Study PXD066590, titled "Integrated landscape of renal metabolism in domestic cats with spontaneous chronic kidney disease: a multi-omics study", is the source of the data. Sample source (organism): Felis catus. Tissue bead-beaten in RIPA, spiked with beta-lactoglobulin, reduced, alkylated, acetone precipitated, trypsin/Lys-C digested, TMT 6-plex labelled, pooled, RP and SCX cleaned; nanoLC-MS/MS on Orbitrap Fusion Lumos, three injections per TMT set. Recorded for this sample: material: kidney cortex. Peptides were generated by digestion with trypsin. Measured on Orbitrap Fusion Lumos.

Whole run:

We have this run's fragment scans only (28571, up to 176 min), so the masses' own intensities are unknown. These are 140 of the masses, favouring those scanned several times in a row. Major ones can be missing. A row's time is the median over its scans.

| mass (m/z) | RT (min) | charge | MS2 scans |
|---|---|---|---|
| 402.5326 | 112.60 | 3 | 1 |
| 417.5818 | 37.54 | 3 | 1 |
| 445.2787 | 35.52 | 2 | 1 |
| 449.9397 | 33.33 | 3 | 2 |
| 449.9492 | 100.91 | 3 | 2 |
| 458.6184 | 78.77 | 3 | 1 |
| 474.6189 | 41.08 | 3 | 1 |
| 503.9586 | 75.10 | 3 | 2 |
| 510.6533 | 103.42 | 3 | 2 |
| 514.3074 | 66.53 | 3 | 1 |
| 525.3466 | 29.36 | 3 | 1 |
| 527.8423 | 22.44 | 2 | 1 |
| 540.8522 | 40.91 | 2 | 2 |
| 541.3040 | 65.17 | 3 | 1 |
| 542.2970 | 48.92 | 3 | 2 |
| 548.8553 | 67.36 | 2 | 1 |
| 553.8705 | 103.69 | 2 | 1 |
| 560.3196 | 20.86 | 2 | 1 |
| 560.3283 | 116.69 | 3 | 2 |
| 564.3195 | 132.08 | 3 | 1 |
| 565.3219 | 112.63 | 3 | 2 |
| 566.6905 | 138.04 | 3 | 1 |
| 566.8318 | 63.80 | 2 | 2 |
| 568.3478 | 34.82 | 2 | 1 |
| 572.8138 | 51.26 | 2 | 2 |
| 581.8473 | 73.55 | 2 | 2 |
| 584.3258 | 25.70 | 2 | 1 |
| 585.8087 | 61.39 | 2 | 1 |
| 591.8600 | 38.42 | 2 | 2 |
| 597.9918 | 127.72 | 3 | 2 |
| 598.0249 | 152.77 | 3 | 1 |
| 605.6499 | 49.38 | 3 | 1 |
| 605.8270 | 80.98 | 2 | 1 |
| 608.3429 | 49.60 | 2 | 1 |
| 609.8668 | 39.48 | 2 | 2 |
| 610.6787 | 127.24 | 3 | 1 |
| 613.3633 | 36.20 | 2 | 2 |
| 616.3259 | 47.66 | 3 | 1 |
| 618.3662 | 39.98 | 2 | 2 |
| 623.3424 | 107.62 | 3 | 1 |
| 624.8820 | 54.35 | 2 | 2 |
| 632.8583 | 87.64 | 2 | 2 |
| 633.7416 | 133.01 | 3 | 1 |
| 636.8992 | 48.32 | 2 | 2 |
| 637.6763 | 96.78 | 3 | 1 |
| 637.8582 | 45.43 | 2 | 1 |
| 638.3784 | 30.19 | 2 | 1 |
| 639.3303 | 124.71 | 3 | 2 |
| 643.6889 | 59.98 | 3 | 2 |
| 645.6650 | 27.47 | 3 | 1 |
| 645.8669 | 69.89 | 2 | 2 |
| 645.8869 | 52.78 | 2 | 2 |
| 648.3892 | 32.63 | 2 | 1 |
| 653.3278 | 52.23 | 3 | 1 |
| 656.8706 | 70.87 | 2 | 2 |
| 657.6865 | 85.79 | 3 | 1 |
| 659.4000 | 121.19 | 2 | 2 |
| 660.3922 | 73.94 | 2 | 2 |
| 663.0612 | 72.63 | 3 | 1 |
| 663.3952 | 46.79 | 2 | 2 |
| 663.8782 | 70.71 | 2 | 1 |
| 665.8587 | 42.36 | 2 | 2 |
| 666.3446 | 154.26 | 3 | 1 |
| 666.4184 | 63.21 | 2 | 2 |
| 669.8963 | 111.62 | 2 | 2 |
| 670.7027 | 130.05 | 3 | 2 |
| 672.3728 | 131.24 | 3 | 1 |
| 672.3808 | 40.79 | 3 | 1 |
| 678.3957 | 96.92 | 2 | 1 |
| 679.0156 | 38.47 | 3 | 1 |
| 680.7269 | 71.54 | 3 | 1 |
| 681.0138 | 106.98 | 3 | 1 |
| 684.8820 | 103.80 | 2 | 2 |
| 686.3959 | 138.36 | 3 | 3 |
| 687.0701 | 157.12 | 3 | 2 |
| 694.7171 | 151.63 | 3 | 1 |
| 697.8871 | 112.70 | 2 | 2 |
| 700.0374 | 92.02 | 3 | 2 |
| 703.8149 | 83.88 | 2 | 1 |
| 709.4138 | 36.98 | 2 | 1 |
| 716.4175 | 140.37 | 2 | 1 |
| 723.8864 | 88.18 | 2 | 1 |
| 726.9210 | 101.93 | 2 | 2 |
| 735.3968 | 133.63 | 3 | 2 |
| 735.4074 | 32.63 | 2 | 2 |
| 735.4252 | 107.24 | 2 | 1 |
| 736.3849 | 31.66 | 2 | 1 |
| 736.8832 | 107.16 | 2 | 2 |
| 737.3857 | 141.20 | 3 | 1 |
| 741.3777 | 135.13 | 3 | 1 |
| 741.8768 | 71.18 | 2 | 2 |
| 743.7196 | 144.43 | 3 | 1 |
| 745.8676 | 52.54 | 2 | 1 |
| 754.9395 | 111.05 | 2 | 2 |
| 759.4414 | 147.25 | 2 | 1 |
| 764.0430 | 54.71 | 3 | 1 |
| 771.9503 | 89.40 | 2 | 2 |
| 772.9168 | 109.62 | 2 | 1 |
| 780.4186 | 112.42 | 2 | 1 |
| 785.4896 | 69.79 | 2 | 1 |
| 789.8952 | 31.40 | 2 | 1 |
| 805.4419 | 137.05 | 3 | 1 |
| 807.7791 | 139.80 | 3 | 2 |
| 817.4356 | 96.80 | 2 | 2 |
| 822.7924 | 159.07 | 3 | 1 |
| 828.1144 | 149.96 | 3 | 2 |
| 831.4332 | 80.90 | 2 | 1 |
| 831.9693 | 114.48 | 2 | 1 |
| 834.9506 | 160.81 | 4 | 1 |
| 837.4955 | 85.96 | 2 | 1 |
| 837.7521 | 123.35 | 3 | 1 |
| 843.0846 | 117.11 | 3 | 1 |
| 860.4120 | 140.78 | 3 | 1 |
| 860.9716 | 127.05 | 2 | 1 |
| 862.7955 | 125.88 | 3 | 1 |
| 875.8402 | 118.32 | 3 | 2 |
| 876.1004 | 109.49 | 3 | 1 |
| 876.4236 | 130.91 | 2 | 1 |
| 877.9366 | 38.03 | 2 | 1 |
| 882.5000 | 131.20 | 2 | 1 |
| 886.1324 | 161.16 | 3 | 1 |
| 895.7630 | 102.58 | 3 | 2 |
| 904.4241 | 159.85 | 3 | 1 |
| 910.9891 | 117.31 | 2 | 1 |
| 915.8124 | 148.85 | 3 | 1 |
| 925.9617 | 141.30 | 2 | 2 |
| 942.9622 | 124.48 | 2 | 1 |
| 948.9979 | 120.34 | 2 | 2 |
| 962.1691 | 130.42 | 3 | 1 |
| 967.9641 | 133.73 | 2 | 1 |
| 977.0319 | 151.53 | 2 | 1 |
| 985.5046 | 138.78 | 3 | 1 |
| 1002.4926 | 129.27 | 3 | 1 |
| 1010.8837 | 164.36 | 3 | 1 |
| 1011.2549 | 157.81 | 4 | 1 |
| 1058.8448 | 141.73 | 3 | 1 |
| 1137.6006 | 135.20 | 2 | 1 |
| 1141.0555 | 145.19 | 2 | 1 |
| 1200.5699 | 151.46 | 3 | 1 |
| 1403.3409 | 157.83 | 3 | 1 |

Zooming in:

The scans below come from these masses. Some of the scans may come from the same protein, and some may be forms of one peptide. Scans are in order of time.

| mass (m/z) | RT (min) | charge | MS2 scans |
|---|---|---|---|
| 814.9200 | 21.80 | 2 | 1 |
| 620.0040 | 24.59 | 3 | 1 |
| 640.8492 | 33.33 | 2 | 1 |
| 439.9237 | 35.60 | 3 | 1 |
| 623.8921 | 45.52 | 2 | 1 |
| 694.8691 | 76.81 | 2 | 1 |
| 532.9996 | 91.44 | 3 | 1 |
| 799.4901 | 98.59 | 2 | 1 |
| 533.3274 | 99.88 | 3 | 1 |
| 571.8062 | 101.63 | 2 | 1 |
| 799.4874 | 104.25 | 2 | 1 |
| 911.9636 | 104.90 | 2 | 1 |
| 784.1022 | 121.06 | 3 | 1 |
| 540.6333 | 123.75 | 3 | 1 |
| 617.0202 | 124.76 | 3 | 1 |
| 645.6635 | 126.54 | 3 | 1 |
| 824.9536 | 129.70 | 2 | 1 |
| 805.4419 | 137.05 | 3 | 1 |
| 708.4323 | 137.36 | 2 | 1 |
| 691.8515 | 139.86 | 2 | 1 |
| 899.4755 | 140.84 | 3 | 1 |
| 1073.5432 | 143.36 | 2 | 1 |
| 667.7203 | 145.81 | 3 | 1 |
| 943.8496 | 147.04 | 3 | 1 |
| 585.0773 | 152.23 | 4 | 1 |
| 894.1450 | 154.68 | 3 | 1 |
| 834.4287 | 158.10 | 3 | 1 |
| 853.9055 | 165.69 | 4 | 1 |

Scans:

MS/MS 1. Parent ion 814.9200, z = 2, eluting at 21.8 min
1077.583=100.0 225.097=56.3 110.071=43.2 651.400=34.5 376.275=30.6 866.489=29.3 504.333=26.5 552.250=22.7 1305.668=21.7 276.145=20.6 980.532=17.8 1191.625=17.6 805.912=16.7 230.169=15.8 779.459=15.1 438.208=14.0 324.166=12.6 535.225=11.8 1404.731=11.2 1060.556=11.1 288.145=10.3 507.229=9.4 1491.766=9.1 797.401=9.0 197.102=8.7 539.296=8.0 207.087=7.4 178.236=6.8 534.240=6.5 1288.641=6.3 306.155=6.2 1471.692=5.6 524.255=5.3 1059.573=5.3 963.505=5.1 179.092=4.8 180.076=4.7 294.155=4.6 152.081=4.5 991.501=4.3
Identified fragments:
| m/z | ion |
|---|---|
| 110.07 | immonium H |
| 197.10 | a2 |
| 207.09 | b2-H2O |
| 225.10 | b2 |
| 230.17 | intact tag |
| 306.16 | b3-H2O |
| 324.17 | b3 |
| 376.28 | y1 |
| 438.21 | b4 |
| 504.33 | y2 |
| 524.26 | a5 |
| 534.24 | b5-H2O |
| 535.23 | b5-NH3 |
| 539.30 | y7^2 |
| 552.25 | b5 |
| 651.40 | y3 |
| 779.46 | y4 |
| 805.91 | precursor-H2O^2 |
| 866.49 | y5 |
| 963.51 | y6-NH3 |
| 980.53 | y6 |
| 1059.57 | y7-H2O |
| 1060.56 | y7-NH3 |
| 1077.58 | y7 |
| 1191.63 | y8 |
| 1288.64 | y9-NH3 |
| 1305.67 | y9 |
| 1404.73 | y10 |
| 1491.77 | y11 |
Possible sequences:
- HSVNNPNSQFQK[+229.1629] (prob. 0.99)
Protein: Sterol carrier protein 2 (SCP2, A0ABI7ZBT2)

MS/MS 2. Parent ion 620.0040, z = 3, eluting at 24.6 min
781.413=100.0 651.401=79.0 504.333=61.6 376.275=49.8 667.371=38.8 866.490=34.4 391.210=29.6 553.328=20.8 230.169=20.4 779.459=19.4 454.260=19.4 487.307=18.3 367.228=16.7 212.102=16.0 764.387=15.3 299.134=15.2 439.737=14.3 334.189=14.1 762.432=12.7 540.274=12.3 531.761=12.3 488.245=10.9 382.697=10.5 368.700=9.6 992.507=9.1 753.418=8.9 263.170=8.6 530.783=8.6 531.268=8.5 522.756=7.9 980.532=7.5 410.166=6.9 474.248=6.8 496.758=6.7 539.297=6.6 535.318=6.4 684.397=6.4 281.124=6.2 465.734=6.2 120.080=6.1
Compared with scan 1, the neutral mass is about 229.16 Da heavier. Shared peaks include scan 1's y1, y2, y3, y4, y5, y6 and y7^2. Moved by the same mass: scan 1's b2 to 454.26, b3 to 553.33, b4 to 667.37, b5 to 781.41.
Identified fragments:
| m/z | ion |
|---|---|
| 120.08 | immonium F |
| 212.10 | internal NP |
| 230.17 | intact tag |
| 281.12 | internal PNS-H2O |
| 299.13 | internal PNS |
| 334.19 | b4^2 |
| 367.23 | b1 |
| 376.28 | y1 |
| 382.70 | b5-NH3^2 |
| 391.21 | b5^2 |
| 439.74 | b6^2 |
| 454.26 | b2 |
| 487.31 | y2-NH3 |
| 488.25 | b7-NH3^2 |
| 496.76 | b7^2 |
| 504.33 | y2 |
| 530.78 | y7-NH3^2 |
| 531.27 | b8-H2O^2 |
| 531.76 | b8-NH3^2 |
| 535.32 | b3-H2O |
| 539.30 | y7^2 |
| 540.27 | b8^2 |
| 553.33 | b3 |
| 651.40 | y3 |
| 667.37 | b4 |
| 753.42 | a5 |
| 762.43 | y4-NH3 |
| 764.39 | b5-NH3 |
| 779.46 | y4 |
| 781.41 | b5 |
| 866.49 | y5 |
| 980.53 | y6 |
| 992.51 | b7 |
Possible sequences:
- [+229.1629]-HSVNNPNSQFQK[+229.1629] (prob. 0.99)
Protein: Sterol carrier protein 2 (SCP2, A0ABI7ZBT2)

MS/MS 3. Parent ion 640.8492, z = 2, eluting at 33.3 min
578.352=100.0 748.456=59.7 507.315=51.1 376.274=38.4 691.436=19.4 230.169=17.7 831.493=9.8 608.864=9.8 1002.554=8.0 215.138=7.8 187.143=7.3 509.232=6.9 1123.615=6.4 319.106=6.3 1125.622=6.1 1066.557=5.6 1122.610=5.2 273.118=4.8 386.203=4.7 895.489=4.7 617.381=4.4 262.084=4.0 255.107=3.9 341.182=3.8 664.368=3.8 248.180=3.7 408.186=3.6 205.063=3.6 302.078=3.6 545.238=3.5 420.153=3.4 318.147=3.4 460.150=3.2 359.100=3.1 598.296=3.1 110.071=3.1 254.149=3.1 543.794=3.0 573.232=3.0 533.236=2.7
Identified fragments:
| m/z | ion |
|---|---|
| 187.14 | a2 |
| 205.06 | internal M[+15.9949]G |
| 215.14 | b2 |
| 230.17 | intact tag |
| 254.15 | b3-H2O |
| 255.11 | internal TGN-H2O |
| 262.08 | internal NM[+15.9949] |
| 273.12 | internal TGN |
| 318.15 | internal M[+15.9949]GL |
| 319.11 | internal GNM[+15.9949] |
| 376.27 | y1 |
| 386.20 | b4 |
| 420.15 | internal TGNM[+15.9949] |
| 507.32 | y2 |
| 533.24 | b5 |
| 573.23 | b6-NH3 |
| 578.35 | y3 |
| 691.44 | y4 |
| 748.46 | y5 |
| 831.49 | y6-CH4SO |
| 895.49 | y6 |
| 1002.55 | y8-CH4SO |
| 1066.56 | y8 |
Possible sequences:
- ITGNM[+15.9949]GLAMK[+229.1629] (prob. 0.99)
Protein: Sterol carrier protein 2 (SCP2, A0ABI7ZBT2)

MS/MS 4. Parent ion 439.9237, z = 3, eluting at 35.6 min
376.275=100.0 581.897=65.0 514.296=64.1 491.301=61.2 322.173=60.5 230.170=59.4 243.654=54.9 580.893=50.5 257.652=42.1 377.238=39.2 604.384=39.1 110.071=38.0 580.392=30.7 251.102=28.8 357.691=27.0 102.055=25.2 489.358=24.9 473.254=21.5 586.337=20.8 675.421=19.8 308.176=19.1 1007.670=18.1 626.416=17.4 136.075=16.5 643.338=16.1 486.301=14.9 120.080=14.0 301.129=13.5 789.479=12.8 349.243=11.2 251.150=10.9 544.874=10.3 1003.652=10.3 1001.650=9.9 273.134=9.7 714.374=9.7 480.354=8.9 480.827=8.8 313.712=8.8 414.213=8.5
Identified fragments:
| m/z | ion |
|---|---|
| 102.06 | immonium E |
| 110.07 | immonium H |
| 120.08 | immonium F |
| 230.17 | intact tag |
| 257.65 | b2^2 |
| 322.17 | b3^2 |
| 349.24 | a1 |
| 357.69 | b4^2 |
| 376.28 | y1 |
| 377.24 | b1 |
| 486.30 | a2 |
| 491.30 | y2 |
| 514.30 | b2 |
| 604.38 | y3 |
| 643.34 | b3 |
| 675.42 | y4 |
| 714.37 | b4 |
Possible sequences:
- [+229.1629]-FHEALDK[+229.1629] (prob. 0.99)
Protein: Long-chain-fatty-acid--CoA ligase ACSBG1 (ACSBG1, A0ABI7Z3X1)

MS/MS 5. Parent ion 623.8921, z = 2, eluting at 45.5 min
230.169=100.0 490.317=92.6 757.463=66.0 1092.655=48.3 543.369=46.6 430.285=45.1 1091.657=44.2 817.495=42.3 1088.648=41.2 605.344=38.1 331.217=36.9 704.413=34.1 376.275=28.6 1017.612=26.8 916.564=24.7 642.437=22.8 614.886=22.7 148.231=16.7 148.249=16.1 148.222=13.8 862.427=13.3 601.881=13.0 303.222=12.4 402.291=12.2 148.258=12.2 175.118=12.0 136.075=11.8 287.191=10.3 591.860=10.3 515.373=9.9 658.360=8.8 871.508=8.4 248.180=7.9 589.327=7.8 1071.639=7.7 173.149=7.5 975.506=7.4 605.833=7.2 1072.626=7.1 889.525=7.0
Identified fragments:
| m/z | ion |
|---|---|
| 230.17 | intact tag |
| 303.22 | a1 |
| 331.22 | b1 |
| 376.28 | y1 |
| 402.29 | a2 |
| 430.29 | b2 |
| 490.32 | y2 |
| 515.37 | a3 |
| 543.37 | b3 |
| 605.34 | y3 |
| 614.89 | precursor-H2O^2 |
| 642.44 | b4 |
| 704.41 | y4 |
| 757.46 | b5 |
| 817.50 | y5 |
| 871.51 | b6 |
| 916.56 | y6 |
Possible sequences:
- [+229.1629]-TVLVDNK[+229.1629] (prob. 0.99)
Protein: Joining chain of multimeric IgA and IgM (AK6, A0ABI7X8W1)

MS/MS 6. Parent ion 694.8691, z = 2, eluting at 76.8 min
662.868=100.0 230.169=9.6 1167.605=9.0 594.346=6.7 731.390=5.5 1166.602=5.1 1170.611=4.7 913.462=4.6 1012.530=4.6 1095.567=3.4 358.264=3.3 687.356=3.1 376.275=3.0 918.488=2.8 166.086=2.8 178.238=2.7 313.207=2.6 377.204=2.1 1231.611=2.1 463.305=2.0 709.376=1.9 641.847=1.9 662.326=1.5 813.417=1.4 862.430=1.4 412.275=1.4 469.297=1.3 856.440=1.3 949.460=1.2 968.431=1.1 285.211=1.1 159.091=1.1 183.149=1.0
Identified fragments:
| m/z | ion |
|---|---|
| 230.17 | intact tag |
| 358.26 | y1-H2O |
| 376.28 | y1 |
| 377.20 | b1 |
| 412.28 | b2-CH4SO |
| 463.31 | y2 |
| 469.30 | b3-CH4SO |
| 594.35 | y3 |
| 662.87 | precursor-CH4SO^2 |
| 709.38 | y4 |
| 731.39 | b5-CH4SO |
| 856.44 | y5 |
| 862.43 | b6-CH4SO |
| 913.46 | y6 |
| 949.46 | b7-CH4SO |
| 1012.53 | y7 |
Possible sequences:
- [+229.1629]-M[+15.9949]VGFDMSK[+229.1629] (prob. 0.90)
Protein: Sterol carrier protein 2 (SCP2, A0ABI7ZBT2)

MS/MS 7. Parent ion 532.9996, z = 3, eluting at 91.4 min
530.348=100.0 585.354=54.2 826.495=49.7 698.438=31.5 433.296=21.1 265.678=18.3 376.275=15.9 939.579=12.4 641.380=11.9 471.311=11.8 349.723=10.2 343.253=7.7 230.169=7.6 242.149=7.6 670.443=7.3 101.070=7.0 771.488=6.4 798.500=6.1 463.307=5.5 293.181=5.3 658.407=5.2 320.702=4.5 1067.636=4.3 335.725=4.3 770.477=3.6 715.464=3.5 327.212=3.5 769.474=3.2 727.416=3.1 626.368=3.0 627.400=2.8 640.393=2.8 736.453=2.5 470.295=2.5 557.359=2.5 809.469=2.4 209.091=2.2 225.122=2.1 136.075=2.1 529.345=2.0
Identified fragments:
| m/z | ion |
|---|---|
| 101.07 | immonium Q |
| 230.17 | intact tag |
| 242.15 | internal LQ |
| 265.68 | y3^2 |
| 343.25 | b1 |
| 376.28 | y1 |
| 433.30 | y2 |
| 471.31 | b2 |
| 530.35 | y3 |
| 557.36 | a3 |
| 585.35 | b3 |
| 640.39 | y4-H2O |
| 641.38 | y4-NH3 |
| 658.41 | y4 |
| 670.44 | a4 |
| 698.44 | b4 |
| 771.49 | y5 |
| 798.50 | a5 |
| 809.47 | b5-NH3 |
| 826.50 | b5 |
| 939.58 | b6 |
| 1067.64 | b7 |
Possible sequences:
- [+229.1629]-LQNLQLQPGK[+229.1629] (prob. 0.99)
Protein: Sterol carrier protein 2 (SCP2, A0ABI7ZBT2)

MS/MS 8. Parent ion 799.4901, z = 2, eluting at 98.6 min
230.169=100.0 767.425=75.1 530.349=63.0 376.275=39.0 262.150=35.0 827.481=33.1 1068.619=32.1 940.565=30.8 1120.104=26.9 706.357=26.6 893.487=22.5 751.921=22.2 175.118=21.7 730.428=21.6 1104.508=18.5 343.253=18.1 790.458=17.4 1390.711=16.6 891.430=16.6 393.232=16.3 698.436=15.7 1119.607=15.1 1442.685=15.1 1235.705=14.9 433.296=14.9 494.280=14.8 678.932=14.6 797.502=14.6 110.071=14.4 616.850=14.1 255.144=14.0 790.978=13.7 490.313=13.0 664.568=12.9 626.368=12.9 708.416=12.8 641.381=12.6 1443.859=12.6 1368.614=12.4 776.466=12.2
Against scan 7, this peptide measures about 0.99 Da heavier. Shared peaks include scan 7's b1, b4, y1, y2 and y3. Moved by the same mass: scan 7's b5 to 827.48, b6 to 940.57, b7 to 1068.62.
Identified fragments:
| m/z | ion |
|---|---|
| 230.17 | intact tag |
| 343.25 | b1 |
| 376.28 | y1 |
| 433.30 | y2 |
| 530.35 | y3 |
| 641.38 | y4-NH3 |
| 698.44 | b4 |
| 790.98 | precursor-NH3^2 |
| 827.48 | b5 |
| 940.57 | b6 |
| 1068.62 | b7 |
Possible sequences:
- [+229.1629]-LQNLQ[+0.9840]LQPGK[+229.1629] (prob. 0.90)
- [+229.1629]-LQN[+0.9840]LQLQPGK[+229.1629] (prob. 0.05)
The peaks do not settle the modification site.
Protein: Sterol carrier protein 2 (SCP2, A0ABI7ZBT2)

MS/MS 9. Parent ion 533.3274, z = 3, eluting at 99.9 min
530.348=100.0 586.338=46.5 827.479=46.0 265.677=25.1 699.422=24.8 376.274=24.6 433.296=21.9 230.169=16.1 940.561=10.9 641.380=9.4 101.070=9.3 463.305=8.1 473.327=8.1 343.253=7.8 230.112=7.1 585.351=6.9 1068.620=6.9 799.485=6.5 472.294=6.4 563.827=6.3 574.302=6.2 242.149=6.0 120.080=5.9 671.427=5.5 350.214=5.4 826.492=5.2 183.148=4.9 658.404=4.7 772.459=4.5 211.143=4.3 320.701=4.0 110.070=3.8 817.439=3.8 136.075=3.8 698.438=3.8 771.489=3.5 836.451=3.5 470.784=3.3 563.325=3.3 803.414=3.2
Same neutral mass as scan 8, at another charge. A modification may sit on another residue here, which would move the fragments between the two sites. Recurring here: scan 8's b1, b5, b6, b7, y1, y2 and y3.
Identified fragments:
| m/z | ion |
|---|---|
| 101.07 | immonium Q |
| 230.17 | intact tag |
| 242.15 | internal LQ |
| 265.68 | y3^2 |
| 343.25 | b1 |
| 376.27 | y1 |
| 433.30 | y2 |
| 472.29 | b2 |
| 530.35 | y3 |
| 586.34 | b3 |
| 641.38 | y4-NH3 |
| 658.40 | y4 |
| 671.43 | a4 |
| 699.42 | b4 |
| 771.49 | y5 |
| 799.49 | precursor^2 |
| 827.48 | b5 |
| 940.56 | b6 |
| 1068.62 | b7 |
Possible sequences:
- [+229.1629]-LQ[+0.9840]NLQLQPGK[+229.1629] (prob. 0.85)
- [+229.1629]-LQN[+0.9840]LQLQPGK[+229.1629] (prob. 0.15)
The peaks do not settle the modification site.
Protein: Sterol carrier protein 2 (SCP2, A0ABI7ZBT2)

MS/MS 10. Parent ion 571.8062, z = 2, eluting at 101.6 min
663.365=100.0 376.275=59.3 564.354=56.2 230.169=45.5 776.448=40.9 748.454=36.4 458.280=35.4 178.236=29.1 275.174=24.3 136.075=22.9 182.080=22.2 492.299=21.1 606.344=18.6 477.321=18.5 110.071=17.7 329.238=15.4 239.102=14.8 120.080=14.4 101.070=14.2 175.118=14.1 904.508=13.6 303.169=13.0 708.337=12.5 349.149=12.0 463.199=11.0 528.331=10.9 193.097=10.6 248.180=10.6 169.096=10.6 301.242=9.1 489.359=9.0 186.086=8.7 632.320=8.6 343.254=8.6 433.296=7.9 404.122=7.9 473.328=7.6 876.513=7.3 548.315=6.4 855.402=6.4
Identified fragments:
| m/z | ion |
|---|---|
| 101.07 | immonium Q |
| 136.08 | immonium Y |
| 182.08 | y1 |
| 230.17 | intact tag |
| 239.10 | y2 |
| 301.24 | a1 |
| 329.24 | b1 |
| 349.15 | y3-H2O |
| 492.30 | b2 |
| 606.34 | b3 |
| 663.37 | b4 |
| 748.45 | a5 |
| 776.45 | b5 |
| 876.51 | a6 |
| 904.51 | b6 |
Possible sequences:
- [+229.1629]-VYNGLQGY (prob. 0.99)
Protein: DnaJ homolog subfamily B member 11 (DNAJB11, A0ABI7Z6K5)

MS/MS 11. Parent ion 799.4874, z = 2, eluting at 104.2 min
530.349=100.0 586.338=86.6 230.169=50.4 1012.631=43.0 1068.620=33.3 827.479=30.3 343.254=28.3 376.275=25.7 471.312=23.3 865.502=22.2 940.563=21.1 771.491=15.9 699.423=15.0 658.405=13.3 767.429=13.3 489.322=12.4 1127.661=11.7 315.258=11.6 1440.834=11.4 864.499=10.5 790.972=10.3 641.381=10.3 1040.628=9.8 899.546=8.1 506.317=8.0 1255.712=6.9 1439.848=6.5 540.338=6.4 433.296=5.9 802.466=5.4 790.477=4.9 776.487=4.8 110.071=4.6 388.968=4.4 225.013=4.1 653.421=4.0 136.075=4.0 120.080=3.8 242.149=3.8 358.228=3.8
Same neutral mass as scan 9, at another charge, but 4 min later. A modification may sit on another residue here, which would move the fragments between the two sites. Recurring here: that scan's b5, b6, b7, y1, y2, y3, y4 and y5.
Identified fragments:
| m/z | ion |
|---|---|
| 230.17 | intact tag |
| 242.15 | internal LQ |
| 315.26 | a1 |
| 343.25 | b1 |
| 376.28 | y1 |
| 433.30 | y2 |
| 471.31 | b2 |
| 530.35 | y3 |
| 586.34 | b3 |
| 641.38 | y4-NH3 |
| 658.41 | y4 |
| 699.42 | b4 |
| 771.49 | y5 |
| 790.48 | precursor-H2O^2 |
| 790.97 | precursor-NH3^2 |
| 827.48 | b5 |
| 899.55 | y6 |
| 940.56 | b6 |
| 1012.63 | y7 |
| 1040.63 | a7 |
| 1068.62 | b7 |
| 1127.66 | y8 |
| 1255.71 | y9 |
Possible sequences:
- [+229.1629]-LQN[+0.9840]LQLQPGK[+229.1629] (prob. 0.99)
Protein: Sterol carrier protein 2 (SCP2, A0ABI7ZBT2)

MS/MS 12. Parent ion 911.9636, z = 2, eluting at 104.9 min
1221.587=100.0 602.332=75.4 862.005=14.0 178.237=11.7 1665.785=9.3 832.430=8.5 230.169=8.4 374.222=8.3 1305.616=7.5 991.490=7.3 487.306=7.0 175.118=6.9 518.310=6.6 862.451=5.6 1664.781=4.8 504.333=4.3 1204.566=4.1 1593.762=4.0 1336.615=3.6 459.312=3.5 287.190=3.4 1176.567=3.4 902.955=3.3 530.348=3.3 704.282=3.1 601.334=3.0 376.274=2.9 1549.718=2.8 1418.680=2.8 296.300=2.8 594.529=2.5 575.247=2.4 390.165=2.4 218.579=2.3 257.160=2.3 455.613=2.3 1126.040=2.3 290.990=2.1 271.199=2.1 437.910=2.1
Identified fragments:
| m/z | ion |
|---|---|
| 175.12 | y1 |
| 230.17 | intact tag |
| 257.16 | y2-NH3 |
| 287.19 | b1 |
| 374.22 | b2 |
| 390.17 | internal PYE |
| 459.31 | a3 |
| 487.31 | b3 |
| 518.31 | y4 |
| 575.25 | internal PYEGQ |
| 602.33 | b4 |
| 704.28 | internal PYEGQE |
| 832.43 | y7 |
| 862.45 | b6 |
| 902.96 | precursor-H2O^2 |
| 991.49 | b7 |
| 1176.57 | b9 |
| 1204.57 | y10-NH3 |
| 1221.59 | y10 |
| 1305.62 | b10 |
| 1336.62 | y11 |
Possible sequences:
- [+229.1629]-GSLDPYEGQEIMVR (prob. 0.99)
Protein: Platelet-activating factor acetylhydrolase (PAFAH2, A0ABI8APY9)

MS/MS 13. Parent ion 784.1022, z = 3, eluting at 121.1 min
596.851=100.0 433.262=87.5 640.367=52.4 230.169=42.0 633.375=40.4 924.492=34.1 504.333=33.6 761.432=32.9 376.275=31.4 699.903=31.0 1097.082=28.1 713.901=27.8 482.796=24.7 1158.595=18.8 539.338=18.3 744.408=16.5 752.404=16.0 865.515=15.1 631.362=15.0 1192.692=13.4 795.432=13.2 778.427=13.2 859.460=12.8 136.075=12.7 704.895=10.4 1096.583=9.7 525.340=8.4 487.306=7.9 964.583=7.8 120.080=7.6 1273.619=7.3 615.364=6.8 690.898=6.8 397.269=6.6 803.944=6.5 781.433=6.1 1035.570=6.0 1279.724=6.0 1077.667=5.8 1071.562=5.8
Identified fragments:
| m/z | ion |
|---|---|
| 120.08 | immonium F |
| 136.08 | immonium Y |
| 230.17 | intact tag |
| 376.28 | y1 |
| 433.26 | b3^2 |
| 482.80 | b4^2 |
| 487.31 | y2-NH3 |
| 504.33 | y2 |
| 539.34 | b5^2 |
| 596.85 | b6^2 |
| 615.36 | y3-H2O |
| 631.36 | b7-H2O^2 |
| 633.38 | y3 |
| 640.37 | b7^2 |
| 704.90 | b8-H2O^2 |
| 713.90 | b8^2 |
| 744.41 | y4-NH3 |
| 761.43 | y4 |
| 778.43 | precursor-NH3^3 |
| 795.43 | b9^2 |
| 859.46 | b10^2 |
| 865.52 | b3 |
| 924.49 | y5 |
| 964.58 | b4 |
| 1071.56 | y6 |
| 1077.67 | b5 |
| 1158.60 | y7 |
| 1192.69 | b6 |
| 1273.62 | y8 |
| 1279.72 | b7 |
Possible sequences:
- [+229.1629]-YK[+229.1629]DVIDSFYQEQK[+229.1629] (prob. 0.99)
Protein: Long-chain-fatty-acid--CoA ligase ACSBG1 (ACSBG1, A0ABI7Z3X1)

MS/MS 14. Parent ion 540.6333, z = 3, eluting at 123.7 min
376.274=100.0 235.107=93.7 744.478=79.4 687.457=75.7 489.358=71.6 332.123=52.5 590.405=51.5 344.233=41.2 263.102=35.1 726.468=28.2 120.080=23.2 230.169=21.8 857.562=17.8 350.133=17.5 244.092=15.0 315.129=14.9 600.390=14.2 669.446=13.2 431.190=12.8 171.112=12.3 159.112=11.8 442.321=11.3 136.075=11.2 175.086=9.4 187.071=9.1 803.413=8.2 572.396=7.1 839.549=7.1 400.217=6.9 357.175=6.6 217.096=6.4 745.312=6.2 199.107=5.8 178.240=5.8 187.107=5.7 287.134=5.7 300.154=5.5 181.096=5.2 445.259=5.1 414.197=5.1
Identified fragments:
| m/z | ion |
|---|---|
| 120.08 | immonium F |
| 159.11 | internal SV-CO |
| 171.11 | internal VA |
| 181.10 | internal PT-H2O |
| 187.07 | internal GE |
| 187.11 | internal SV |
| 199.11 | internal PT |
| 230.17 | intact tag |
| 235.11 | a2 |
| 244.09 | internal GGE |
| 263.10 | b2 |
| 300.15 | internal GEL |
| 315.13 | internal AGGE |
| 332.12 | b3-H2O |
| 344.23 | y4^2 |
| 350.13 | b3 |
| 357.18 | internal GGEL |
| 376.27 | y1 |
| 431.19 | b4-H2O |
| 489.36 | y2 |
| 572.40 | y3-H2O |
| 590.41 | y3 |
| 669.45 | y4-H2O |
| 687.46 | y4 |
| 726.47 | y5-H2O |
| 744.48 | y5 |
| 745.31 | b8-H2O |
| 839.55 | y6-H2O |
| 857.56 | y6 |
Possible sequences:
- DFSVAGGELGPTLK[+229.1629] (prob. 0.99)
Protein: Long-chain-fatty-acid--CoA ligase ACSBG1 (ACSBG1, A0ABI7Z3X1)

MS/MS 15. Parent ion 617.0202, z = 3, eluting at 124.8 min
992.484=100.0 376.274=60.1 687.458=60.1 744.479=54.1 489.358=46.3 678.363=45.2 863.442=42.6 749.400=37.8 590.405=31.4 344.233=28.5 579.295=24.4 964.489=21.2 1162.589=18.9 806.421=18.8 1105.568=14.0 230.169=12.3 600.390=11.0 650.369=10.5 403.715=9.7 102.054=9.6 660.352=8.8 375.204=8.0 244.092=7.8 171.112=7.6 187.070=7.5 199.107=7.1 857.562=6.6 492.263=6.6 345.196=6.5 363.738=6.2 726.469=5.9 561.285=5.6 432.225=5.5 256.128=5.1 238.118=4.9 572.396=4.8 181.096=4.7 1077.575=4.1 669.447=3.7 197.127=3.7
Against scan 14, this peptide measures about 229.16 Da heavier. Recurring here: that scan's y1, y2, y3, y4, y4^2, y5 and y6. Moved by the same mass: scan 14's b2 to 492.26, b3 to 579.30.
Identified fragments:
| m/z | ion |
|---|---|
| 102.05 | immonium E |
| 171.11 | internal VA |
| 181.10 | internal PT-H2O |
| 187.07 | internal GE |
| 199.11 | internal PT |
| 230.17 | intact tag |
| 238.12 | internal GPT-H2O |
| 244.09 | internal GGE |
| 256.13 | internal GPT |
| 344.23 | y4^2 |
| 345.20 | b1 |
| 363.74 | y5-H2O^2 |
| 376.27 | y1 |
| 489.36 | y2 |
| 492.26 | b2 |
| 561.29 | b3-H2O |
| 572.40 | y3-H2O |
| 579.30 | b3 |
| 590.41 | y3 |
| 650.37 | a4 |
| 660.35 | b4-H2O |
| 669.45 | y4-H2O |
| 678.36 | b4 |
| 687.46 | y4 |
| 726.47 | y5-H2O |
| 744.48 | y5 |
| 749.40 | b5 |
| 806.42 | b6 |
| 857.56 | y6 |
| 863.44 | b7 |
| 964.49 | a8 |
| 992.48 | b8 |
| 1077.58 | a9 |
| 1105.57 | b9 |
| 1162.59 | b10 |
Possible sequences:
- [+229.1629]-DFSVAGGELGPTLK[+229.1629] (prob. 0.99)
Protein: Long-chain-fatty-acid--CoA ligase ACSBG1 (ACSBG1, A0ABI7Z3X1)

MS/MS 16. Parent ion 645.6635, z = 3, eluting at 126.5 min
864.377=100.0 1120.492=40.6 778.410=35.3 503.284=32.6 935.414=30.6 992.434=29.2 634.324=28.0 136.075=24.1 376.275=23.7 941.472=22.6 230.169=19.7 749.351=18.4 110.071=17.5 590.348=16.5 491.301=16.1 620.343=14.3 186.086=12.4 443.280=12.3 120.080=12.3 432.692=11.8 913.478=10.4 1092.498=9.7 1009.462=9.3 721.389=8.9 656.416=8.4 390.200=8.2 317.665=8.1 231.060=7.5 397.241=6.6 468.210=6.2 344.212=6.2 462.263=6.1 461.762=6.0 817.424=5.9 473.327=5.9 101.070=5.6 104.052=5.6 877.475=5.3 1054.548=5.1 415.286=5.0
Identified fragments:
| m/z | ion |
|---|---|
| 104.05 | immonium M |
| 120.08 | immonium F |
| 136.08 | immonium Y |
| 230.17 | intact tag |
| 344.21 | b1 |
| 376.28 | y1 |
| 415.29 | a2 |
| 443.28 | b2 |
| 491.30 | y2 |
| 590.35 | b3 |
| 620.34 | y3 |
| 721.39 | b4 |
| 778.41 | b5 |
| 817.42 | y5-CH4SO |
| 913.48 | a6 |
| 941.47 | b6 |
| 1054.55 | b7 |
Possible sequences:
- [+229.1629]-NVFMGYLNM[+15.9949]EDK[+229.1629] (prob. 0.99)
Protein: Long-chain-fatty-acid--CoA ligase ACSBG1 (ACSBG1, A0ABI7Z3X1)

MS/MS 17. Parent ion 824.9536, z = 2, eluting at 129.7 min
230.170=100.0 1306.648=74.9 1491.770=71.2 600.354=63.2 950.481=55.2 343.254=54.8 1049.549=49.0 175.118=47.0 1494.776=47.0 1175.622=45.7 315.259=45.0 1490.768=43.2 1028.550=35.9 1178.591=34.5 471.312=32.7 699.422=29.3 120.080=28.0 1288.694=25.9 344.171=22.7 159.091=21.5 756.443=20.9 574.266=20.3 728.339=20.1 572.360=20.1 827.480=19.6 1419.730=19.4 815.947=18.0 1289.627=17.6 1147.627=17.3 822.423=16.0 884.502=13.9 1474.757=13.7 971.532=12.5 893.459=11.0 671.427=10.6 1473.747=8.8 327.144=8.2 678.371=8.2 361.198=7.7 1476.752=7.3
Identified fragments:
| m/z | ion |
|---|---|
| 120.08 | immonium F |
| 159.09 | immonium W |
| 175.12 | y1 |
| 230.17 | intact tag |
| 315.26 | a1 |
| 343.25 | b1 |
| 344.17 | y2-NH3 |
| 361.20 | y2 |
| 471.31 | b2 |
| 572.36 | a3 |
| 600.35 | b3 |
| 671.43 | a4 |
| 678.37 | y5 |
| 699.42 | b4 |
| 756.44 | b5 |
| 815.95 | precursor-H2O^2 |
| 822.42 | y7 |
| 827.48 | b6 |
| 884.50 | b7 |
| 893.46 | y8 |
| 950.48 | y9 |
| 971.53 | b8 |
| 1028.55 | b9 |
| 1049.55 | y10 |
| 1147.63 | a10 |
| 1175.62 | b10 |
| 1178.59 | y11 |
| 1288.69 | b11 |
| 1289.63 | y12-NH3 |
| 1306.65 | y12 |
Possible sequences:
- [+229.1629]-IQEVGAGSGFLWR (prob. 0.99)
Protein: Long-chain-fatty-acid--CoA ligase ACSBG1 (ACSBG1, A0ABI7Z3X1)

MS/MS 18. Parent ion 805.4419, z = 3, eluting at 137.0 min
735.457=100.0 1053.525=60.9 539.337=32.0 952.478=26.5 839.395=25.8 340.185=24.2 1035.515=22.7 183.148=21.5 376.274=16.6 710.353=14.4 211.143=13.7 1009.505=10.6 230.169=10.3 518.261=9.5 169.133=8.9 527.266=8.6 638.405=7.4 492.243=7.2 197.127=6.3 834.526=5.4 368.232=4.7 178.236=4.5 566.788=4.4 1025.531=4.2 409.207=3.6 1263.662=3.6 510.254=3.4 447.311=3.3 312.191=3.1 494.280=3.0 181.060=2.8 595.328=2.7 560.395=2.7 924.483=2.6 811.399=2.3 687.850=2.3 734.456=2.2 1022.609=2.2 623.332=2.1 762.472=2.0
Identified fragments:
| m/z | ion |
|---|---|
| 169.13 | internal VP-CO |
| 183.15 | internal PI-CO |
| 197.13 | internal VP |
| 211.14 | internal PI |
| 230.17 | intact tag |
| 312.19 | internal LTP |
| 340.19 | internal PIE |
| 368.23 | y4^2 |
| 376.27 | y1 |
| 494.28 | b2 |
| 539.34 | y2 |
| 595.33 | b3 |
| 638.41 | y3 |
| 710.35 | b4 |
| 735.46 | y4 |
| 811.40 | a5 |
| 834.53 | y5 |
| 839.40 | b5 |
| 924.48 | a6 |
| 952.48 | b6 |
| 1022.61 | y7 |
| 1025.53 | a7 |
| 1035.52 | b7-H2O |
| 1053.53 | b7 |
| 1263.66 | b9 |
Possible sequences:
- [+229.1629]-TYTDELTPIESTVPVYK[+229.1629] (prob. 0.99)
Protein: NADH dehydrogenase [ubiquinone] iron-sulfur protein 3, mitochondrial (NDUFS3, A0ABI7Y8K6)

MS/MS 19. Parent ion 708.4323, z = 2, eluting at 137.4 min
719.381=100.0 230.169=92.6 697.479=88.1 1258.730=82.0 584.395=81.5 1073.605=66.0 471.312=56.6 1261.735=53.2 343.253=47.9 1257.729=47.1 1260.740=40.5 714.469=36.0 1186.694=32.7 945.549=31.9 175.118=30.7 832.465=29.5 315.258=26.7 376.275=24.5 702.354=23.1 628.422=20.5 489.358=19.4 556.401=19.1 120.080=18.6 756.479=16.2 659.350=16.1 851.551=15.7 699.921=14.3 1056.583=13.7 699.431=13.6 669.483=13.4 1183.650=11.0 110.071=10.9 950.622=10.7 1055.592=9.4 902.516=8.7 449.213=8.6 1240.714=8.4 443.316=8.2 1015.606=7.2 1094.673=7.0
Identified fragments:
| m/z | ion |
|---|---|
| 120.08 | immonium F |
| 175.12 | y1 |
| 230.17 | intact tag |
| 315.26 | a1 |
| 343.25 | b1 |
| 443.32 | a2 |
| 449.21 | y4-NH3 |
| 471.31 | b2 |
| 556.40 | a3 |
| 584.40 | b3 |
| 669.48 | a4 |
| 697.48 | b4 |
| 699.43 | precursor-H2O^2 |
| 699.92 | precursor-NH3^2 |
| 702.35 | y7-NH3 |
| 719.38 | y7 |
| 832.47 | y8 |
| 851.55 | b6 |
| 945.55 | y9 |
| 950.62 | b7 |
| 1055.59 | y10-H2O |
| 1056.58 | y10-NH3 |
| 1073.61 | y10 |
| 1094.67 | b9 |
Possible sequences:
- [+229.1629]-LQLIPGVSGFR (prob. 0.99)
Protein: Kynureninase (KYNU, A0ABI7ZBI4)
Likely co-fragmented peptide: [+229.1629]-VTVVAGPSQDIIPQLK[+229.1629]/3 at m/z 708.43, with y1 376.28, y2 489.36, b4 628.42, y4 714.47, b6 756.48, b10 1183.65

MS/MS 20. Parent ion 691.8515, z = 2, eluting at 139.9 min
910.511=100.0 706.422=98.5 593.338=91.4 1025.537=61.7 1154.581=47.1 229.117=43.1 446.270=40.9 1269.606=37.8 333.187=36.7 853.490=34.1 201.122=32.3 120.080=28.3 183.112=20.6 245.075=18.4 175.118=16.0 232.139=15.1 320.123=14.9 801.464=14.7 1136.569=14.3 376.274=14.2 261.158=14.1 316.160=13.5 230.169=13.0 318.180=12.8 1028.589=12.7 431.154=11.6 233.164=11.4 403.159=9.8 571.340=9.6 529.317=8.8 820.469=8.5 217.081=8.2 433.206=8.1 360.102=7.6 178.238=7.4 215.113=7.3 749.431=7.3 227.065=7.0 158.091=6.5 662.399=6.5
Identified fragments:
| m/z | ion |
|---|---|
| 120.08 | immonium F |
| 158.09 | y1-NH3 |
| 175.12 | y1 |
| 201.12 | a2 |
| 215.11 | y2-NH3 |
| 217.08 | internal DE-CO |
| 227.07 | internal DE-H2O |
| 229.12 | b2 |
| 232.14 | y2 |
| 233.16 | internal FL-CO |
| 245.08 | internal DE |
| 261.16 | internal FL |
| 316.16 | y3-NH3 |
| 318.18 | internal GFL |
| 320.12 | internal DGF |
| 333.19 | y3 |
| 360.10 | internal DED |
| 433.21 | internal DGFL |
| 446.27 | y4 |
| 593.34 | y5 |
| 706.42 | y6 |
| 853.49 | y7 |
| 910.51 | y8 |
| 1025.54 | y9 |
| 1136.57 | y10-H2O |
| 1154.58 | y10 |
| 1269.61 | y11 |
Possible sequences:
- LDEDGFLFITGR (prob. 0.99)
Protein: Long-chain-fatty-acid--CoA ligase ACSBG1 (ACSBG1, A0ABI7Z3X1)

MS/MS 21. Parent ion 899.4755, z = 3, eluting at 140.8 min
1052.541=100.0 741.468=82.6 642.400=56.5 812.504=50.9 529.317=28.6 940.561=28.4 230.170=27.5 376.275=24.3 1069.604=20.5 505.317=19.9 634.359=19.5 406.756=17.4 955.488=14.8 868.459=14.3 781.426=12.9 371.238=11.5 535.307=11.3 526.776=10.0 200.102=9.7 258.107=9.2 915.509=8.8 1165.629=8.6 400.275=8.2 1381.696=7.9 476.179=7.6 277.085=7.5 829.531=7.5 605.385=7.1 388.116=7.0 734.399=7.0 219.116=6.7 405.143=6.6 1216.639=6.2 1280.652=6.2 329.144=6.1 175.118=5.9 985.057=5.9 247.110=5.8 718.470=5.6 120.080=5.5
Identified fragments:
| m/z | ion |
|---|---|
| 120.08 | immonium F |
| 200.10 | internal AQ |
| 219.12 | internal M[+15.9949]V-CO |
| 230.17 | intact tag |
| 247.11 | internal M[+15.9949]V |
| 258.11 | internal QE |
| 277.09 | internal EM[+15.9949] |
| 329.14 | internal AQE |
| 376.28 | y1 |
| 400.28 | b2 |
| 405.14 | internal QEM[+15.9949] |
| 476.18 | internal AQEM[+15.9949] |
| 505.32 | y2 |
| 526.78 | y7^2 |
| 529.32 | b3 |
| 634.36 | y3 |
| 642.40 | b4 |
| 741.47 | b5 |
| 781.43 | y4 |
| 812.50 | b6 |
| 868.46 | y5 |
| 940.56 | b7 |
| 955.49 | y6 |
| 1052.54 | y7 |
| 1069.60 | b8 |
| 1165.63 | y8 |
| 1216.64 | b9 |
| 1280.65 | y9 |
| 1381.70 | y10 |
Possible sequences:
- [+229.1629]-AVEIVAQEM[+15.9949]VTDLPSSFEEK[+229.1629] (prob. 0.99)
Protein: Sterol carrier protein 2 (SCP2, A0ABI7ZBT2)

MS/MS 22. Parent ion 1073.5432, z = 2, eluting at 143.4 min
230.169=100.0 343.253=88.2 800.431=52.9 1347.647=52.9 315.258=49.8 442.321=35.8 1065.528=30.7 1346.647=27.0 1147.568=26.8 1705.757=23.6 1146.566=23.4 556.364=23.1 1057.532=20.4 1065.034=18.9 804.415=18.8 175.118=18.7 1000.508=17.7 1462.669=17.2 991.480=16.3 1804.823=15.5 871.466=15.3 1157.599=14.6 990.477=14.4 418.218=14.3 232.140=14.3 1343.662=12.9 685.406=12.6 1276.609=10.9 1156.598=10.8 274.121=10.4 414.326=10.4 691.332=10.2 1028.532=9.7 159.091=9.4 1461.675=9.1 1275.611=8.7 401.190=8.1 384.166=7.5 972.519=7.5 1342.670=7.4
Identified fragments:
| m/z | ion |
|---|---|
| 159.09 | immonium W |
| 175.12 | y1 |
| 230.17 | intact tag |
| 232.14 | y2 |
| 274.12 | internal IC[+57.0215] |
| 315.26 | a1 |
| 343.25 | b1 |
| 401.19 | y3-NH3 |
| 414.33 | a2 |
| 418.22 | y3 |
| 442.32 | b2 |
| 556.36 | b3 |
| 685.41 | b4 |
| 691.33 | y5 |
| 800.43 | b5 |
| 804.42 | y6 |
| 871.47 | b6 |
| 972.52 | a7 |
| 990.48 | y8 |
| 991.48 | y8 13C |
| 1000.51 | b7 |
| 1057.53 | b8 |
| 1065.03 | precursor-NH3^2 |
| 1065.53 | precursor-NH3^2 13C |
| 1146.57 | y10 |
| 1147.57 | y10 13C |
| 1156.60 | b9 |
| 1157.60 | b9 13C |
| 1275.61 | y11 |
| 1276.61 | y11 13C |
| 1342.67 | b11 |
| 1346.65 | y12 |
| 1461.68 | y13 |
Possible sequences:
- [+229.1629]-LVNEDAEGVGEIC[+57.0215]LWGR (prob. 0.99)
Protein: Long-chain-fatty-acid--CoA ligase ACSBG1 (ACSBG1, A0ABI7Z3X1)

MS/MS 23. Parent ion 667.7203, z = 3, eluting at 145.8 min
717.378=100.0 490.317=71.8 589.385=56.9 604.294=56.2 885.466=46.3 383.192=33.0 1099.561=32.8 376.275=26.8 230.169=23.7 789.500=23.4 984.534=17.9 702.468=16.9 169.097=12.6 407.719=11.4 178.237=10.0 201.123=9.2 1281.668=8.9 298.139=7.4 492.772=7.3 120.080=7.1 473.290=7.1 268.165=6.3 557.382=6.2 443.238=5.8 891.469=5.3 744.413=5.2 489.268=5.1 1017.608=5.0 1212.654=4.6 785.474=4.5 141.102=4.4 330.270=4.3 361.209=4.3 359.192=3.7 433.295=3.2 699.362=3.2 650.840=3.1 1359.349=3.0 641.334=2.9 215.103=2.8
Identified fragments:
| m/z | ion |
|---|---|
| 141.10 | internal PA-CO |
| 169.10 | internal PA |
| 201.12 | internal LS |
| 215.10 | internal VD |
| 230.17 | intact tag |
| 268.17 | internal PAV |
| 361.21 | b1 |
| 376.28 | y1 |
| 383.19 | internal PAVD |
| 473.29 | y2-NH3 |
| 489.27 | b2 |
| 490.32 | y2 |
| 589.39 | y3 |
| 604.29 | b3 |
| 699.36 | b4-H2O |
| 702.47 | y4 |
| 717.38 | b4 |
| 789.50 | y5 |
| 885.47 | b6 |
| 984.53 | b7 |
| 1017.61 | y7 |
| 1099.56 | b8 |
| 1212.65 | b9 |
| 1281.67 | b10-H2O |
Possible sequences:
- [+229.1629]-MQDLPAVDLSLVNK[+229.1629] (prob. 0.99)
Protein: Kynureninase (KYNU, A0ABI7ZBI4)

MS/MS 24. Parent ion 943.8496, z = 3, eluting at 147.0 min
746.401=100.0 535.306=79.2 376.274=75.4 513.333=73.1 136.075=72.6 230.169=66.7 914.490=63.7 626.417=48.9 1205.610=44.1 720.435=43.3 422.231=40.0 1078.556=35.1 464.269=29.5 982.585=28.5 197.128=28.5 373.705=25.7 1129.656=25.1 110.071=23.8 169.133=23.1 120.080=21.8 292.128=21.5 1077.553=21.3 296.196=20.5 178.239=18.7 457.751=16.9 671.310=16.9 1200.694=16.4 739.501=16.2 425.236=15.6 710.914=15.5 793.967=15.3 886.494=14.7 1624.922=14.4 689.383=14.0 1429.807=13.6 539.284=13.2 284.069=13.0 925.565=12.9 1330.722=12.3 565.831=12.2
Identified fragments:
| m/z | ion |
|---|---|
| 110.07 | immonium H |
| 120.08 | immonium F |
| 136.08 | immonium Y |
| 169.13 | internal PV-CO |
| 197.13 | internal PV |
| 230.17 | intact tag |
| 292.13 | internal YQ |
| 296.20 | internal PVV |
| 376.27 | y1 |
| 425.24 | internal PVVE |
| 464.27 | b2 |
| 513.33 | y2 |
| 535.31 | b3 |
| 626.42 | y3 |
| 689.38 | b5 |
| 739.50 | y4 |
| 746.40 | b6 |
| 886.49 | a8 |
| 914.49 | b8 |
| 925.57 | y6 |
| 982.59 | y7 |
| 1077.55 | b9 |
| 1129.66 | y8 |
| 1200.69 | y9 |
| 1205.61 | b10 |
| 1624.92 | y13 |
Possible sequences:
- [+229.1629]-AYAPGGPAYQPVVEAFGADILHK[+229.1629] (prob. 0.99)
Protein: BHLH domain-containing protein (COASY, A0ABI7X255)

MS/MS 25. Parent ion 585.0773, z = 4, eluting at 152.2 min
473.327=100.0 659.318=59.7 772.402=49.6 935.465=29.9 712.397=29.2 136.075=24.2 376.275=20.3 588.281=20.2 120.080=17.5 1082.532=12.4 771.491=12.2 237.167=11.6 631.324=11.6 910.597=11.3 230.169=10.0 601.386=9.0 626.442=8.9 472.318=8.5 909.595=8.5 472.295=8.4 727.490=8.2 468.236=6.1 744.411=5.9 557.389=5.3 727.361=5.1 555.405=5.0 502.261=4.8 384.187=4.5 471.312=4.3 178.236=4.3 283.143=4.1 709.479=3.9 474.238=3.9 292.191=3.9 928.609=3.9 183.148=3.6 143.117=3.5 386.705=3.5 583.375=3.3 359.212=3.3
Identified fragments:
| m/z | ion |
|---|---|
| 120.08 | immonium F |
| 136.08 | immonium Y |
| 230.17 | intact tag |
| 237.17 | y2^2 |
| 376.28 | y1 |
| 473.33 | y2 |
| 474.24 | b2 |
| 583.38 | y3-H2O |
| 588.28 | b3 |
| 601.39 | y3 |
| 631.32 | a4 |
| 659.32 | b4 |
| 744.41 | a5 |
| 771.49 | y5 |
| 772.40 | b5 |
| 935.47 | b6 |
| 1082.53 | b7 |
Possible sequences:
- [+229.1629]-DENAIYFLGNSLGLQPK[+229.1629] (prob. 0.99)
Protein: Kynureninase (KYNU, A0ABI7ZBI4)

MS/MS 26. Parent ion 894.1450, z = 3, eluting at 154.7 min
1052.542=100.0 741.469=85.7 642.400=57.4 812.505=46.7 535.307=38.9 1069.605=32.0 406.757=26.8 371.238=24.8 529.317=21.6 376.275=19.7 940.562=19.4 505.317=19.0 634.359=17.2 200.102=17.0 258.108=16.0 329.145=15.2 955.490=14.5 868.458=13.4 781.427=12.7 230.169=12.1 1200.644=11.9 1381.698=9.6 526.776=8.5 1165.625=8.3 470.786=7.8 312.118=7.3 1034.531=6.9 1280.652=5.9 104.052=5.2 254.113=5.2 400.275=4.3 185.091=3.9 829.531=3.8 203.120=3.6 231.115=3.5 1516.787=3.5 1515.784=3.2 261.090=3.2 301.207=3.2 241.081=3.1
Against scan 21, the neutral mass is about 15.99 Da lighter. Shared peaks include that scan's y4, y5, y6, y7, y7^2, y8, y9 and y10. Shifted by that mass: scan 21's b9 to 1200.64.
Identified fragments:
| m/z | ion |
|---|---|
| 104.05 | immonium M |
| 185.09 | internal PS |
| 200.10 | internal AQ |
| 203.12 | internal MV-CO |
| 230.17 | intact tag |
| 231.12 | internal MV |
| 258.11 | internal QE |
| 261.09 | internal EM |
| 301.21 | b1 |
| 329.15 | internal AQE |
| 376.28 | y1 |
| 400.28 | b2 |
| 505.32 | y2 |
| 526.78 | y7^2 |
| 529.32 | b3 |
| 634.36 | y3 |
| 642.40 | b4 |
| 741.47 | b5 |
| 781.43 | y4 |
| 812.51 | b6 |
| 868.46 | y5 |
| 940.56 | b7 |
| 955.49 | y6 |
| 1034.53 | y7-H2O |
| 1052.54 | y7 |
| 1069.61 | b8 |
| 1165.63 | y8 |
| 1200.64 | b9 |
| 1280.65 | y9 |
| 1381.70 | y10 |
| 1515.78 | b12 |
| 1516.79 | b12 13C |
Possible sequences:
- [+229.1629]-AVEIVAQEMVTDLPSSFEEK[+229.1629] (prob. 0.99)
Protein: Sterol carrier protein 2 (SCP2, A0ABI7ZBT2)

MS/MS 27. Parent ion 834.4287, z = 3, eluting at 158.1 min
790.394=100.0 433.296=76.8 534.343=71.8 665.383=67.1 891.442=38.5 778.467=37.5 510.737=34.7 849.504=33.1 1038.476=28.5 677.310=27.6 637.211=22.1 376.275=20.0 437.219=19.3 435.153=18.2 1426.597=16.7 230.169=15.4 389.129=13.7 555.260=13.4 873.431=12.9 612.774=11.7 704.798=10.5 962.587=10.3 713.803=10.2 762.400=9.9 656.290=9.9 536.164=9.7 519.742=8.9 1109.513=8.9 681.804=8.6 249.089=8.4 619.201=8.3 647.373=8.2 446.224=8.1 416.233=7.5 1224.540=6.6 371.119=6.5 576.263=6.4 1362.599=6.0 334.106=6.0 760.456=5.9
Identified fragments:
| m/z | ion |
|---|---|
| 230.17 | intact tag |
| 249.09 | internal TM[+15.9949] |
| 334.11 | internal M[+15.9949]AD |
| 376.28 | y1 |
| 389.13 | internal ADSD |
| 416.23 | b2 |
| 433.30 | y2 |
| 435.15 | internal TM[+15.9949]AD |
| 534.34 | y3 |
| 576.26 | b3 |
| 647.37 | y4-H2O |
| 665.38 | y4 |
| 677.31 | b4 |
| 760.46 | y5-H2O |
| 762.40 | a5 |
| 778.47 | y5 |
| 790.39 | b5 |
| 849.50 | y6 |
| 873.43 | b6-H2O |
| 891.44 | b6 |
| 962.59 | y7 |
| 1038.48 | b7 |
| 1109.51 | b8 |
| 1224.54 | b9 |
| 1362.60 | b11-CH4SO |
| 1426.60 | b11 |
Possible sequences:
- [+229.1629]-ADC[+57.0215]TITM[+15.9949]ADSDLLALMTGK[+229.1629] (prob. 0.99)
Protein: Sterol carrier protein 2 (SCP2, A0ABI7ZBT2)

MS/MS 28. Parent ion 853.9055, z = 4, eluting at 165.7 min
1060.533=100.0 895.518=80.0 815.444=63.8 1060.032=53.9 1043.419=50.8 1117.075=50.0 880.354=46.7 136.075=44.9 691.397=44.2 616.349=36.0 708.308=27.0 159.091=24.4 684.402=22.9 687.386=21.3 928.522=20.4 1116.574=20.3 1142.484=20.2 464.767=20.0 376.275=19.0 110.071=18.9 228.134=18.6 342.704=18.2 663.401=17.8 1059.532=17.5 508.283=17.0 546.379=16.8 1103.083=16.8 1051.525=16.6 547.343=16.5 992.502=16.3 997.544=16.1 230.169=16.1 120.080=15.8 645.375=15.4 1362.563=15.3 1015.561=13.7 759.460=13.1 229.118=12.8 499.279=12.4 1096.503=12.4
Identified fragments:
| m/z | ion |
|---|---|
| 136.08 | immonium Y |
| 230.17 | intact tag |
| 616.35 | b4 |
| 687.39 | b5 |
| 708.31 | y6 |
| 815.44 | b6 |
| 880.35 | y8 |
| 928.52 | b7 |
| 997.54 | b8-H2O |
| 1015.56 | b8 |
| 1043.42 | y9 |
| 1142.48 | y10 |
| 1362.56 | y12 |
Possible sequences:
- [+229.1629]-ALSDAQISYSVVEQAC[+57.0215]VGYVYGDSTC[+57.0215]GQR (prob. 0.90)
Protein: Sterol carrier protein 2 (SCP2, A0ABI7ZBT2)

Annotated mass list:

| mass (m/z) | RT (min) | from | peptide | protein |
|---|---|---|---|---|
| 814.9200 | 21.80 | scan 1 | HSVNNPNSQFQK[+229.1629] | SCP2 |
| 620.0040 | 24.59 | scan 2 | [+229.1629]-HSVNNPNSQFQK[+229.1629] | SCP2 |
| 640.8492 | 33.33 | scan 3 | ITGNM[+15.9949]GLAMK[+229.1629] | SCP2 |
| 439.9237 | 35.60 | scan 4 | [+229.1629]-FHEALDK[+229.1629] | ACSBG1 |
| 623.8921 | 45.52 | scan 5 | [+229.1629]-TVLVDNK[+229.1629] | AK6 |
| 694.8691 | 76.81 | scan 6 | [+229.1629]-M[+15.9949]VGFDMSK[+229.1629] | SCP2 |
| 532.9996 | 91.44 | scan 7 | [+229.1629]-LQNLQLQPGK[+229.1629] | SCP2 |
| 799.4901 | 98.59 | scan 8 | [+229.1629]-LQNLQ[+0.9840]LQPGK[+229.1629] (site uncertain) | SCP2 |
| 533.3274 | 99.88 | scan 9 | [+229.1629]-LQ[+0.9840]NLQLQPGK[+229.1629] (site uncertain) | SCP2 |
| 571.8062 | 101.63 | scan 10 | [+229.1629]-VYNGLQGY | DNAJB11 |
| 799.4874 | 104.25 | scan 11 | [+229.1629]-LQN[+0.9840]LQLQPGK[+229.1629] | SCP2 |
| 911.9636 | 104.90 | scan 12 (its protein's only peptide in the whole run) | [+229.1629]-GSLDPYEGQEIMVR | PAFAH2 (rests on one peptide) |
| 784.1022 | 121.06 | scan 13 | [+229.1629]-YK[+229.1629]DVIDSFYQEQK[+229.1629] | ACSBG1 |
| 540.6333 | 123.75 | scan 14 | DFSVAGGELGPTLK[+229.1629] | ACSBG1 |
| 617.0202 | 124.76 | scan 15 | [+229.1629]-DFSVAGGELGPTLK[+229.1629] | ACSBG1 |
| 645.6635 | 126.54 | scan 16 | [+229.1629]-NVFMGYLNM[+15.9949]EDK[+229.1629] | ACSBG1 |
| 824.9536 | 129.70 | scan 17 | [+229.1629]-IQEVGAGSGFLWR | ACSBG1 |
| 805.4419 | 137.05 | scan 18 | [+229.1629]-TYTDELTPIESTVPVYK[+229.1629] | NDUFS3 |
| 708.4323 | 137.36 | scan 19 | [+229.1629]-LQLIPGVSGFR | KYNU |
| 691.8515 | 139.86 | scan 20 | LDEDGFLFITGR | ACSBG1 |
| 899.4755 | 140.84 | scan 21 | [+229.1629]-AVEIVAQEM[+15.9949]VTDLPSSFEEK[+229.1629] | SCP2 |
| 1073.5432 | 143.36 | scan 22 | [+229.1629]-LVNEDAEGVGEIC[+57.0215]LWGR | ACSBG1 |
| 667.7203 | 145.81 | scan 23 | [+229.1629]-MQDLPAVDLSLVNK[+229.1629] | KYNU |
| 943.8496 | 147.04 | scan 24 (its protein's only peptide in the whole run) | [+229.1629]-AYAPGGPAYQPVVEAFGADILHK[+229.1629] | COASY (rests on one peptide) |
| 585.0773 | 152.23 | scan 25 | [+229.1629]-DENAIYFLGNSLGLQPK[+229.1629] | KYNU |
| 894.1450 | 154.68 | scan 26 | [+229.1629]-AVEIVAQEMVTDLPSSFEEK[+229.1629] | SCP2 |
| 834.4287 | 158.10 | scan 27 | [+229.1629]-ADC[+57.0215]TITM[+15.9949]ADSDLLALMTGK[+229.1629] | SCP2 |
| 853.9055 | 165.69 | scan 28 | [+229.1629]-ALSDAQISYSVVEQAC[+57.0215]VGYVYGDSTC[+57.0215]GQR | SCP2 |

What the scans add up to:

- Scans 1, 2, 3, 6, 7, 8, 9, 11, 21, 26, 27 and 28: 7 peptides of Sterol carrier protein 2 (SCP2, A0ABI7ZBT2). These scans cover residues 60-88, 209-220, 269-288, 293-300, 508-526 and 540-559 of its 562 residues.
- Scans 4, 13, 14, 15, 16, 17, 20 and 22: 7 peptides of Long-chain-fatty-acid--CoA ligase ACSBG1 (ACSBG1, A0ABI7Z3X1). These scans cover residues 177-183, 454-466, 575-603, 622-633, 756-769 and 779-791 of its 792 residues.
- Scans 19, 23 and 25: 3 peptides of Kynureninase (KYNU, A0ABI7ZBI4). These scans cover residues 51-81 and 320-330 of its 469 residues.